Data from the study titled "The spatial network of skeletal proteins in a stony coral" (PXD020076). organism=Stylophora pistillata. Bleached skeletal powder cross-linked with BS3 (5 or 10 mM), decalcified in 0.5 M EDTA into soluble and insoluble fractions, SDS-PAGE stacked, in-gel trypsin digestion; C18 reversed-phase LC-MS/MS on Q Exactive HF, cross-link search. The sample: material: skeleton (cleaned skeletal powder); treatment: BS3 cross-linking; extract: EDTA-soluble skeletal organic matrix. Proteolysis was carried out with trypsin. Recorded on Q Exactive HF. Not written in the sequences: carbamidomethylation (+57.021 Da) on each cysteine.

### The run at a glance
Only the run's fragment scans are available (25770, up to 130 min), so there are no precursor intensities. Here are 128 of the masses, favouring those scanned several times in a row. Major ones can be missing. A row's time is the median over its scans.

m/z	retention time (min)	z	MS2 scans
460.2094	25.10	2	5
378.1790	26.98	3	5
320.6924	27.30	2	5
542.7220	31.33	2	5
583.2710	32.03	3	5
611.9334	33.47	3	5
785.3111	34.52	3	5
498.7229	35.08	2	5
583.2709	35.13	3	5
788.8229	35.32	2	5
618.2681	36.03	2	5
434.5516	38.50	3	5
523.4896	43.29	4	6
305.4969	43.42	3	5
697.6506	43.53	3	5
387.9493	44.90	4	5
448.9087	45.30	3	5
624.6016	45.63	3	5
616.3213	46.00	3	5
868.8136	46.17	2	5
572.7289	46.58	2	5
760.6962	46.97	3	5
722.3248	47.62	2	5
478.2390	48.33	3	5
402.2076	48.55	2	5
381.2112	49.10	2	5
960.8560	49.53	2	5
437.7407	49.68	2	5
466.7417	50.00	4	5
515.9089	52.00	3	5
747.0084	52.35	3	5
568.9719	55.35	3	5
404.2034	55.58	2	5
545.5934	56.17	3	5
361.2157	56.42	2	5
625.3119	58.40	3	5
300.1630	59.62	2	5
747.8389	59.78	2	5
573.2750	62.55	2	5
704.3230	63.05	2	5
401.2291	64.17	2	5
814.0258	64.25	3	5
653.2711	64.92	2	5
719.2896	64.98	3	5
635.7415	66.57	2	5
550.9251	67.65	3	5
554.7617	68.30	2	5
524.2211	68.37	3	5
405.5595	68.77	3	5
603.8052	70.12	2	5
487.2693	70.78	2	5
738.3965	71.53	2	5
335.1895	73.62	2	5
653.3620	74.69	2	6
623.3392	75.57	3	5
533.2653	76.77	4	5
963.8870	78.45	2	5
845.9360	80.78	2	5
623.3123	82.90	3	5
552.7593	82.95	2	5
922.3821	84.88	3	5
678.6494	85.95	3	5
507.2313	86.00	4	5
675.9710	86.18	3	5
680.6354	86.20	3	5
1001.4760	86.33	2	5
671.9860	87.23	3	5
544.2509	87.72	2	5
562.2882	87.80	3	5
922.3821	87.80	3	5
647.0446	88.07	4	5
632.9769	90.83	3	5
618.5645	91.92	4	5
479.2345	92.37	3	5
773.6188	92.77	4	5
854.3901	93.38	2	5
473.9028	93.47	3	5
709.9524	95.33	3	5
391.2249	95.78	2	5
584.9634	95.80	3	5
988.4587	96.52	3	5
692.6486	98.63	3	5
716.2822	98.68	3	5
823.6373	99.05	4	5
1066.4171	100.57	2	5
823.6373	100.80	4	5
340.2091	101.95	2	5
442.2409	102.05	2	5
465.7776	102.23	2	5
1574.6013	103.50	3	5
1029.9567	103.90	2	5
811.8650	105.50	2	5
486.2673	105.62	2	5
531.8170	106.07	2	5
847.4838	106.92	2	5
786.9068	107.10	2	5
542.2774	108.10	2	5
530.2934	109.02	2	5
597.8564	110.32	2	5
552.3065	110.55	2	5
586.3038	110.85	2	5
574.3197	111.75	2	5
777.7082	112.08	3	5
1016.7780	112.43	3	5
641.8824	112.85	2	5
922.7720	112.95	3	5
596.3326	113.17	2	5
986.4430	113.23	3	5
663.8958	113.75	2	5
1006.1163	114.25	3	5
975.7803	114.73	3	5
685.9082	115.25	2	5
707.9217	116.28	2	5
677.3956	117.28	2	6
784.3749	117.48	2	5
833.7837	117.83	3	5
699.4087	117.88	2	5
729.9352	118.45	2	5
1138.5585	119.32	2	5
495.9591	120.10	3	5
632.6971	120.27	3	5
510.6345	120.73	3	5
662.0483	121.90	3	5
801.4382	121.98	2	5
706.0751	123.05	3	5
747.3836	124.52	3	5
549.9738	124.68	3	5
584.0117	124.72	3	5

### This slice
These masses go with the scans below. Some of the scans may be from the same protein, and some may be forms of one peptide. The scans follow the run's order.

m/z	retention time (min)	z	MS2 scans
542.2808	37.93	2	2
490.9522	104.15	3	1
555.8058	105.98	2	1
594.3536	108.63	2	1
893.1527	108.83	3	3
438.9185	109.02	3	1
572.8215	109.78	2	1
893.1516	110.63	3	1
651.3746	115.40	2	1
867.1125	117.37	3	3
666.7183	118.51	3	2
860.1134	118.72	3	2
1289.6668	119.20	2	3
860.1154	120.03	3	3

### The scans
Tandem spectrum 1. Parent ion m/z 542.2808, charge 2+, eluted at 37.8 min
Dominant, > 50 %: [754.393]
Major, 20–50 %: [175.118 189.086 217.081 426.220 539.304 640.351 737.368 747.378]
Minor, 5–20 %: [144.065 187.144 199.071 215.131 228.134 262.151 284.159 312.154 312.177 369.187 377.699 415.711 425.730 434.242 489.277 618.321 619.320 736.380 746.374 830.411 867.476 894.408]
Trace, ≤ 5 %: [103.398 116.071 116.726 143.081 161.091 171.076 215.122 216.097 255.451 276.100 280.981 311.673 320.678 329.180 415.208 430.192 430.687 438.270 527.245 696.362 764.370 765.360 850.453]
Marked peaks: y1 +R 175.12, y2 +H 312.18, y3 +N 426.22, y4 +I 539.30, y5 +T 640.35, y5++ 320.68, y6 +N 754.39, y6++ 377.70, y7 +I 867.48, y7++ 434.24, b2 +DT 217.08, y5-H2O++ 311.67, y6-H2O 736.38, y6-NH3 737.37, y6-NH3++ 369.19, y7-NH3 850.45, y7-NH3++ 425.73, b2-H2O 199.07, b3-H2O 312.15, b5-H2O 527.25, a2 189.09, NT internal 216.10, IN internal 228.13, TIN internal 329.18
First choice: DTINTINHR
Match confidence: 0.99
Other possibilities: n/a

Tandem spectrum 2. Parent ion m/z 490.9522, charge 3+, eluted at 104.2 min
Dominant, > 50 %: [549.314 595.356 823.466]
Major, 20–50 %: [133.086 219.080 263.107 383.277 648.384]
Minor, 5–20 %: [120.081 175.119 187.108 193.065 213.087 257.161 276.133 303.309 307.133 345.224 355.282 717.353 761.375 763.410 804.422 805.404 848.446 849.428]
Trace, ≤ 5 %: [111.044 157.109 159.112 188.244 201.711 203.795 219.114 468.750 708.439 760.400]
Marked peaks: y1 +R 175.12, y3 +AV 345.22, y5 +GF 549.31, y6 +V 648.38, y7 +D 763.41, b3 +RII 383.28, b5 +PD 595.36, b6 +I 708.44, b7 +D 823.47, y1-H2O 157.11, y2-NH3 257.16, a3 355.28, PD internal 213.09, FA internal 219.11, GFA internal 276.13, imm F 120.08
First choice: RIIPDIDVGFAVR
Match confidence: 0.99
Other possibilities: n/a

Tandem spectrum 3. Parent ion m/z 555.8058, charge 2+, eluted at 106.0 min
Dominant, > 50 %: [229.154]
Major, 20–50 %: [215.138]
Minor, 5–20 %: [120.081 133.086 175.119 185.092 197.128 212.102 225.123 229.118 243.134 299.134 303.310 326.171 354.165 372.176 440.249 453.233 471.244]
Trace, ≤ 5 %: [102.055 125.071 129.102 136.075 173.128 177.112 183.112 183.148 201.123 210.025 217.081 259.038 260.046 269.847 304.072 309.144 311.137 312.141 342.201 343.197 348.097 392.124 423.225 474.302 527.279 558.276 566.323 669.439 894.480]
Marked peaks: y2 +PL 229.15, y3 +N 343.20, y4 +P 440.25, y5 +S 527.28, b2 +EL 243.13, b3 +E 372.18, b4 +V 471.24, y3-NH3 326.17, y4-NH3 423.23, b2-H2O 225.12, b3-H2O 354.17, b4-H2O 453.23, a1 102.06, a2 215.14, IS-CO internal 173.13, IS-H2O internal 183.11, SP internal 185.09, IS internal 201.12, PN internal 212.10, EV internal 229.12, SPN internal 299.13, LEV internal 342.20
First choice: ELEVISPNPL
Match confidence: 0.99
Other possibilities: n/a

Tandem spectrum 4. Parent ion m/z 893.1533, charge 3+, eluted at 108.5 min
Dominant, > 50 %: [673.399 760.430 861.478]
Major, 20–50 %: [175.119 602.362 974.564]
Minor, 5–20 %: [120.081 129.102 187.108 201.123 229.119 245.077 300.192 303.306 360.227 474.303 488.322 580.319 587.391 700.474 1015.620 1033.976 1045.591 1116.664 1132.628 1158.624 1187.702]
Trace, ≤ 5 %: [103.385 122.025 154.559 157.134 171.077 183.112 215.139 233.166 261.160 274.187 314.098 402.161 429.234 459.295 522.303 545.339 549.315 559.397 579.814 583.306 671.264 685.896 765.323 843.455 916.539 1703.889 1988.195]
Marked peaks: y1 +R 175.12, y2 +V 274.19, y4 +SL 474.30, y5 +A 545.34, y6 +G 602.36, y7 +A 673.40, y8 +S 760.43, y9 +T 861.48, y10 +I 974.56, y11 +A 1045.59, y12 +S 1132.63, b4 488.32, b5 +V 587.39, b6 +L 700.47, b9 +TDV 1015.62, b10 +T 1116.66, b11 +A 1187.70, b17 1703.89, a5 559.40, VT-H2O internal 183.11, VT internal 201.12, LT internal 215.14, FI-CO internal 233.17, N[Deamidated]E internal 245.08, FI internal 261.16, SLV internal 300.19, VFI internal 360.23, VLTD internal 429.23, VFIV internal 459.30, imm F 120.08
First choice: KVFIVLTDVTAGGN[Deamidated]ESAITSAGASLVR
Match confidence: 0.90
Other possibilities: n/a

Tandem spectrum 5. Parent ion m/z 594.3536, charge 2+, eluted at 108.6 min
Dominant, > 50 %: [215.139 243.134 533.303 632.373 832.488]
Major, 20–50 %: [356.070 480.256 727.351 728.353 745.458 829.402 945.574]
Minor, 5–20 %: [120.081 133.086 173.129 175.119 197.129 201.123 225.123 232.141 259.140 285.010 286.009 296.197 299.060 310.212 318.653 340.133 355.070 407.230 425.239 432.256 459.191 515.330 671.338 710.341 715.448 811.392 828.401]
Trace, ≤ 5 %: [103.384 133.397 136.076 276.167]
Marked peaks: y1 +R 175.12, y2 +G 232.14, y4 +SL 432.26, y5 +T 533.30, y6 +V 632.37, y7 +I 745.46, y8 +S 832.49, y9 +I 945.57, b2 +EL 243.13, b2-H2O 225.12, b4-H2O 425.24, a2 215.14, IS-CO internal 173.13, IS internal 201.12
First choice: ELISIVTSLGR
Match confidence: 0.99
Other possibilities: n/a

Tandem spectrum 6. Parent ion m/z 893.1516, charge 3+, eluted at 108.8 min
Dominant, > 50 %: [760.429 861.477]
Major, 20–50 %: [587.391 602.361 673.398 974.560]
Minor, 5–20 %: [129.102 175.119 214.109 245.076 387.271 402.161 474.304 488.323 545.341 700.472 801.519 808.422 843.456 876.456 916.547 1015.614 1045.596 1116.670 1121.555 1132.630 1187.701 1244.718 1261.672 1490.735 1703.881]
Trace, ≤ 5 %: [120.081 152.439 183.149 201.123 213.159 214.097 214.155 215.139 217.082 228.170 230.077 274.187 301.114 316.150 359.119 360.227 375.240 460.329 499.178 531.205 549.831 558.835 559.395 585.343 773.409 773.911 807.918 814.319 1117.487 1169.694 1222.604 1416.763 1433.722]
The same precursor as scan 4 and at about the same time. The peaks in common include that scan's y5, y6, y7, y8, y9, y10, y11 and y12.
Marked peaks: y1 +R 175.12, y2 +V 274.19, y3 +L 387.27, y4 +S 474.30, y5 +A 545.34, y6 +G 602.36, y7 +A 673.40, y8 +S 760.43, y9 +T 861.48, y10 +I 974.56, y11 +A 1045.60, y12 +S 1132.63, y13 +E 1261.67, y15 +GN[Deamidated] 1433.72, y16 +G 1490.74, b2 +KV 228.17, b3 +F 375.24, b4 +I 488.32, b5 +V 587.39, b6 +L 700.47, b7 +T 801.52, b8 +D 916.55, b9 +V 1015.61, b10 +T 1116.67, b10++ 558.84, b11 +A 1187.70, b12 +G 1244.72, b14 +GN[Deamidated] 1416.76, b15++ +E 773.41, b17 +SA 1703.88, b10-H2O++ 549.83, b11-H2O 1169.69, b16-H2O++ 807.92, a4 460.33, a5 559.40, VT internal 201.12, IV internal 213.16, LT internal 215.14, TD internal 217.08, GGN[Deamidated] internal 230.08, N[Deamidated]E internal 245.08, AGGN[Deamidated] internal 301.11, TDV internal 316.15, GGN[Deamidated]E internal 359.12, VFI internal 360.23, imm F 120.08, b15++ isotope 773.91
First choice: KVFIVLTDVTAGGN[Deamidated]ESAITSAGASLVR
Match confidence: 0.98
Other possibilities: n/a

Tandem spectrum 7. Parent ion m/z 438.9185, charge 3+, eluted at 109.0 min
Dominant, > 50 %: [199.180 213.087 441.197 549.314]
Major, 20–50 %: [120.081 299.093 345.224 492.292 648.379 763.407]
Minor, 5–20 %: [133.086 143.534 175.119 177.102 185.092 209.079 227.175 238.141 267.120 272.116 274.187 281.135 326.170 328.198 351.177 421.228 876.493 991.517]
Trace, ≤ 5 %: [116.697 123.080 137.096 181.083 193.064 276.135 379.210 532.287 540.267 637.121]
Compared with scan 2, the neutral mass is about 156.10 Da lighter. Recurring here: that scan's y1, y3, y5, y6 and y7. Moved by the same mass: scan 2's b3 to 227.18 (b2 here).
Marked peaks: y1 +R 175.12, y2 +V 274.19, y3 +A 345.22, y4 +F 492.29, y5 +G 549.31, y6 +V 648.38, y7 +D 763.41, y8 +I 876.49, y9 +D 991.52, b2 +II 227.18, y3-NH3 328.20, y5-NH3 532.29, a2 199.18, PD-CO internal 185.09, PD internal 213.09, GFA internal 276.14, IPD internal 326.17, PDID internal 441.20, PDIDV internal 540.27, imm F 120.08
First choice: IIPDIDVGFAVR
Match confidence: 0.99
Other possibilities: n/a

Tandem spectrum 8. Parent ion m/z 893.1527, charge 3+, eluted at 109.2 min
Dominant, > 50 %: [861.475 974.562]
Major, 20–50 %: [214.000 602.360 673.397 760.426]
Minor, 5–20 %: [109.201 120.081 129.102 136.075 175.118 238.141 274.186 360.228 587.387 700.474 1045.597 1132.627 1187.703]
The same precursor as scan 4. The peaks in common include that scan's y2, y6, y7, y8, y9, y10, y11 and y12.
Marked peaks: y1 +R 175.12, y2 +V 274.19, y6 602.36, y7 +A 673.40, y8 +S 760.43, y9 +T 861.48, y10 +I 974.56, y11 +A 1045.60, y12 +S 1132.63, b5 587.39, b6 +L 700.47, b11 1187.70, VFI internal 360.23, imm F 120.08
First choice: KVFIVLTDVTAGGN[Deamidated]ESAITSAGASLVR
Match confidence: 0.85
Other possibilities: anything else - 0.15

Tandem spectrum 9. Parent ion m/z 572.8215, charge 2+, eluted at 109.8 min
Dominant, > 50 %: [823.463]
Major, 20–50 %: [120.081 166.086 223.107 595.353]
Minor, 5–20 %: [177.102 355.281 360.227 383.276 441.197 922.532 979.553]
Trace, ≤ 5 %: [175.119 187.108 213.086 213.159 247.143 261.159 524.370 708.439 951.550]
Against scan 2, this peptide measures about 326.21 Da lighter. The peaks in common include scan 2's b3, b5, b6 and b7. Shifted by that mass: scan 2's y5 to 223.11 (y2 here).
Marked peaks: y1 +F 166.09, y2 +G 223.11, b3 +RII 383.28, b5 +PD 595.35, b6 +I 708.44, b7 +D 823.46, b8 +V 922.53, b9 +G 979.55, a3 355.28, PD internal 213.09, PDID internal 441.20, imm F 120.08
First choice: RIIPDIDVGF
Match confidence: 0.99
Other possibilities: n/a

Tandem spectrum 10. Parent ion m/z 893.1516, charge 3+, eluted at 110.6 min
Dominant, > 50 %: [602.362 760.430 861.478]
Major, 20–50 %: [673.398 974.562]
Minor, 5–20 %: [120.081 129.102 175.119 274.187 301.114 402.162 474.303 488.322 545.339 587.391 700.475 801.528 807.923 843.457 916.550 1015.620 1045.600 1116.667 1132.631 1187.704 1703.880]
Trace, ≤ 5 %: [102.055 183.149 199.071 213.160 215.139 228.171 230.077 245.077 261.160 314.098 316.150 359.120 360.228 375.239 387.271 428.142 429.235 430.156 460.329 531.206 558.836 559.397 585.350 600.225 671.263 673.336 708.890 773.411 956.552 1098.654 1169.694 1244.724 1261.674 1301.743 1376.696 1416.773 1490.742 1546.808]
The same precursor as scan 6, but 2 min later. The peaks in common include scan 6's y7, y8, y9, y10, y11, y12, y13 and y16.
Marked peaks: y1 +R 175.12, y2 +V 274.19, y3 +L 387.27, y4 +S 474.30, y5 +A 545.34, y6 +G 602.36, y7 +A 673.40, y8 +S 760.43, y9 +T 861.48, y10 +I 974.56, y11 +A 1045.60, y12 +S 1132.63, y13 +E 1261.67, y14 +N[Deamidated] 1376.70, y16 +GG 1490.74, b2 +KV 228.17, b3 +F 375.24, b4 +I 488.32, b5 +V 587.39, b6 +L 700.48, b7 +T 801.53, b8 +D 916.55, b9 +V 1015.62, b10 +T 1116.67, b10++ 558.84, b11 +A 1187.70, b12 +G 1244.72, b13 +G 1301.74, b14 +N[Deamidated] 1416.77, b14++ 708.89, b15++ +E 773.41, b17 +SA 1703.88, y10-H2O 956.55, b10-H2O 1098.65, b11-H2O 1169.69, b11-H2O++ 585.35, b16-H2O++ 807.92, a4 460.33, a5 559.40, IV internal 213.16, LT internal 215.14, GGN[Deamidated] internal 230.08, N[Deamidated]E internal 245.08, FI internal 261.16, AGGN[Deamidated] internal 301.11, TDV internal 316.15, GGN[Deamidated]E internal 359.12, VFI internal 360.23, VLTD internal 429.24, imm E 102.06, imm F 120.08
First choice: KVFIVLTDVTAGGN[Deamidated]ESAITSAGASLVR
Match confidence: 0.99
Other possibilities: n/a

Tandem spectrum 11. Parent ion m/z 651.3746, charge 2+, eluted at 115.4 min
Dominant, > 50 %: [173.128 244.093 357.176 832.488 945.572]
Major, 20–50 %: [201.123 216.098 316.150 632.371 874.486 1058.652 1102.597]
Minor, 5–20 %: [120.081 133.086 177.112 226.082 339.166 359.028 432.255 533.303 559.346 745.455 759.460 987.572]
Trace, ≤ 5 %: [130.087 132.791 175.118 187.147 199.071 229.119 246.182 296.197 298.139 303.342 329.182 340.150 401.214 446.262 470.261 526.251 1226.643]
Compared with scan 5, this peptide measures about 114.04 Da heavier. Recurring here: that scan's y1, y4, y5, y6, y7, y8 and y9. Moved by the same mass: that scan's b2 to 357.18 (b3 here).
Marked peaks: y1 +R 175.12, y4 +SLG 432.26, y5 +T 533.30, y6 +V 632.37, y7 +I 745.46, y8 +S 832.49, y9 +I 945.57, y10 +L 1058.65, b2 +NE 244.09, b3 +L 357.18, b4 +I 470.26, b2-H2O 226.08, b3-H2O 339.17, b3-NH3 340.15, a2 216.10, a3 329.18
First choice: NELISIVTSLGR
Match confidence: 0.99
Other possibilities: n/a
Probable co-eluting peptide: SLDLDSIIAEVK (2+), giving b2 201.12, y2 246.18, b3 316.15, y4 446.26, y5 559.35, y7 759.46, y8 874.49, y9 987.57, y10 1102.60

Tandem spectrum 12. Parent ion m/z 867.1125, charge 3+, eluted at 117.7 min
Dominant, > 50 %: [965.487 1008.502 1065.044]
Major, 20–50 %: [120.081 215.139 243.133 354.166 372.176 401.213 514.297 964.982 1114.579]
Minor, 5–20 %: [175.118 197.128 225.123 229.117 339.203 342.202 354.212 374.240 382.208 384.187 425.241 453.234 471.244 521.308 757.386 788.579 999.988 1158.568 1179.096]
Marked peaks: y1 +R 175.12, y3 +PE 401.21, y4 +I 514.30, y6 +NE 757.39, y10 1158.57, y17++ 964.98, y18++ +S 1008.50, y19++ +I 1065.04, y20++ +V 1114.58, y21++ +E 1179.10, b2 +EL 243.13, b3 +E 372.18, b4 +V 471.24, y3-NH3 384.19, y18-NH3++ 999.99, b2-H2O 225.12, b3-H2O 354.17, b4-H2O 453.23, a2 215.14, EV internal 229.12, LEV internal 342.20, y17++ isotope 965.49
First choice: ELEVISPNPLDVISTNVNEIPER plus a sodium ion in place of a proton (+21.982 Da), site not determined
Match confidence: 0.40
Other possibilities: anything else - 0.60

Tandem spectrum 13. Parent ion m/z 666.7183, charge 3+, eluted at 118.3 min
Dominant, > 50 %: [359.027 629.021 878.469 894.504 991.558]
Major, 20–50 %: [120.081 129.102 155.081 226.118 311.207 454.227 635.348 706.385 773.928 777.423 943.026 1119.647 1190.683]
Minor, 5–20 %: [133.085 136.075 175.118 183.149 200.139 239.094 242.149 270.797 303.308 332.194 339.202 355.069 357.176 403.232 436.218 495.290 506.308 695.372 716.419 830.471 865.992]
Marked peaks: y1 +R 175.12, y4 +ALF 506.31, y5 +E 635.35, y6 +A 706.39, y7 +A 777.42, y8 +T 878.47, y9 +L 991.56, y10 +K 1119.65, y11 +A 1190.68, y13++ +LQ 716.42, y14++ +D 773.93, y15++ +I 830.47, y16++ +A 865.99, y17++ +G 894.50, y18++ +P 943.03, y18+++ 629.02, b4 339.20, b10-H2O++ 495.29, a2 183.15, a4 311.21, PG internal 155.08, AK internal 200.14, PGA internal 226.12, LQ internal 242.15, ALF internal 332.19, DLQ internal 357.18, PGAID internal 454.23, imm F 120.08
First choice: IPGAIDLQAKLTAAEALFR
Match confidence: 0.99
Other possibilities: n/a

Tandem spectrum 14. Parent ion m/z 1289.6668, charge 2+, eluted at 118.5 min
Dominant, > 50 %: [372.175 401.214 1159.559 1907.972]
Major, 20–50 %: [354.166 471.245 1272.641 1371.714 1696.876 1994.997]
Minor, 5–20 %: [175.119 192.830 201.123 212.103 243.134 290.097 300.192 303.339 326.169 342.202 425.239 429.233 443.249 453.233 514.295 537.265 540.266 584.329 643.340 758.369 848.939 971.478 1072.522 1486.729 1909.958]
Against scan 3, this peptide measures about 1467.72 Da heavier. Recurring here: that scan's b2, b3 and b4. Moved by the same mass: that scan's y2 to 1696.88 (y15 here), y4 to 1907.97 (y17 here), y5 to 1995.00 (y18 here).
Marked peaks: y1 +R 175.12, y3 +PE 401.21, y4 +I 514.30, y5 +E 643.34, y6 +N[Deamidated] 758.37, y8 +NV 971.48, y9 +T 1072.52, y10 +S 1159.56, y11 +I 1272.64, y12 +V 1371.71, y13 +D 1486.73, y15 +PL 1696.88, y15++ 848.94, y17 +PN 1907.97, y18 +S 1995.00, b2 +EL 243.13, b3 +E 372.18, b4 +V 471.25, b5 +I 584.33, b3-H2O 354.17, b4-H2O 453.23, a4 443.25, IS internal 201.12, PN internal 212.10, VIS internal 300.19, PLD internal 326.17, LEV internal 342.20, PLDV internal 425.24, EVIS internal 429.23, PNPLD internal 537.27
First choice: ELEVISPNPLDVISTNVN[Deamidated]EIPER
Match confidence: 0.95
Other possibilities: n/a

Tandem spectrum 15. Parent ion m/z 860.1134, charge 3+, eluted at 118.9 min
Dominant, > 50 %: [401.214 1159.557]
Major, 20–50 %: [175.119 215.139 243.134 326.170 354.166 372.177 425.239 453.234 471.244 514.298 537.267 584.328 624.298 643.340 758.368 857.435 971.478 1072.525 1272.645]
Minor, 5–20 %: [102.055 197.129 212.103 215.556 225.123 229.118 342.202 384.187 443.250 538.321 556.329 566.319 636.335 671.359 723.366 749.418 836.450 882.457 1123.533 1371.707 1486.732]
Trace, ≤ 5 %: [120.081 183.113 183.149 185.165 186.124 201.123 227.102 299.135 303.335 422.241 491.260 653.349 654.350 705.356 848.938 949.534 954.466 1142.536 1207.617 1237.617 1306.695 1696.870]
The same neutral mass as scan 14, at another charge and at about the same time. The peaks in common include scan 14's y8, y9, y10, y11, y12, y13, y15 and y15++.
Marked peaks: y1 +R 175.12, y3 +PE 401.21, y4 +I 514.30, y5 +E 643.34, y6 +N[Deamidated] 758.37, y7 +V 857.44, y8 +N 971.48, y9 +T 1072.53, y10 +S 1159.56, y11 +I 1272.65, y12 +V 1371.71, y13 +D 1486.73, y15 +PL 1696.87, y15++ 848.94, b2 +EL 243.13, b3 +E 372.18, b4 +V 471.24, b5 +I 584.33, b6 +S 671.36, b8 +PN 882.46, b11 +PLD 1207.62, b12 +V 1306.70, y3-NH3 384.19, y10-NH3 1142.54, b2-H2O 225.12, b3-H2O 354.17, b4-H2O 453.23, b5-H2O 566.32, b6-H2O 653.35, a1 102.06, a2 215.14, a4 443.25, a5 556.33, IS-H2O internal 183.11, IS internal 201.12, PN internal 212.10, PE internal 227.10, EV internal 229.12, SPN internal 299.14, PLD internal 326.17, LEV internal 342.20, PNPL internal 422.24, PLDV internal 425.24, PNPLD internal 537.27, PLDVI internal 538.32, PNPLDV internal 636.34
First choice: ELEVISPNPLDVISTNVN[Deamidated]EIPER
Match confidence: 0.99
Other possibilities: n/a

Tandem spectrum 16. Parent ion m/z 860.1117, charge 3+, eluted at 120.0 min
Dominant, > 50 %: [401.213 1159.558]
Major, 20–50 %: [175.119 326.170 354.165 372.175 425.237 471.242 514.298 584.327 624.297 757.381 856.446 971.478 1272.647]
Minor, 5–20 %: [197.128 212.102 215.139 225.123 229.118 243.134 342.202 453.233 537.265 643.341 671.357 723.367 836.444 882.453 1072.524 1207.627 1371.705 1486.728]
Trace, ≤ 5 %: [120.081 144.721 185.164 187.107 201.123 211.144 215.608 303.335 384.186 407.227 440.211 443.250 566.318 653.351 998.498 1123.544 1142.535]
Same precursor as scan 15. A modification may sit on another residue here, which would move the fragments between the two sites. The peaks in common include that scan's y4, y5, y8, y9, y10, y11, y12 and y13.
Marked peaks: y1 +R 175.12, y3 +PE 401.21, y4 +I 514.30, y5 +E 643.34, y6 +N 757.38, y7 +V 856.45, y8 +N[Deamidated] 971.48, y9 +T 1072.52, y10 +S 1159.56, y11 +I 1272.65, y12 +V 1371.71, y13 +D 1486.73, b2 +EL 243.13, b3 +E 372.18, b4 +V 471.24, b5 +I 584.33, b6 +S 671.36, b8 +PN 882.45, b11 +PLD 1207.63, y3-NH3 384.19, y10-NH3 1142.54, b2-H2O 225.12, b3-H2O 354.17, b4-H2O 453.23, b5-H2O 566.32, b6-H2O 653.35, a2 215.14, a4 443.25, IS internal 201.12, PL internal 211.14, PN internal 212.10, EV internal 229.12, PLD internal 326.17, LEV internal 342.20, PLDV internal 425.24, NPLD internal 440.21, PNPLD internal 537.27
First choice: ELEVISPNPLDVISTN[Deamidated]VNEIPER
Match confidence: 0.99
Other possibilities: n/a

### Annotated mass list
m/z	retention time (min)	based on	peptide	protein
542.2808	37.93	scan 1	DTINTINHR	HMCN1
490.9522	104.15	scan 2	RIIPDIDVGFAVR	HMCN1
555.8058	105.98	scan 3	ELEVISPNPL	HMCN1
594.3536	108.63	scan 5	ELISIVTSLGR	HMCN1
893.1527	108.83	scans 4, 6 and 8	KVFIVLTDVTAGGN[Deamidated]ESAITSAGASLVR	HMCN1
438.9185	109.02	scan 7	IIPDIDVGFAVR	HMCN1
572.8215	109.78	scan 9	RIIPDIDVGF	HMCN1
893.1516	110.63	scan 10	KVFIVLTDVTAGGN[Deamidated]ESAITSAGASLVR	HMCN1
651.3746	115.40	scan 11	NELISIVTSLGR	HMCN1
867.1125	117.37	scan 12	ELEVISPNPLDVISTNVNEIPER, carrying a sodium ion in place of a proton (+21.982 Da) at an undetermined site (only a guess)	HMCN1, if the peptide is right
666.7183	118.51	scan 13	IPGAIDLQAKLTAAEALFR	HMCN1
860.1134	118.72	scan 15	ELEVISPNPLDVISTNVN[Deamidated]EIPER	HMCN1
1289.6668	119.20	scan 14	ELEVISPNPLDVISTNVN[Deamidated]EIPER	HMCN1
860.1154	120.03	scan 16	ELEVISPNPLDVISTN[Deamidated]VNEIPER	HMCN1

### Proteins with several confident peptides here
- Scans 1, 2, 3, 4, 5, 6, 7, 8, 9, 10, 11, 13, 14, 15 and 16: 10 peptides of Hemicentin-1 (HMCN1, A0A2B4SKM3). These scans cover residues 604-626, 638-650, 665-673, 704-734 and 744-770 of its 1532 residues. Scan 12 may belong here too.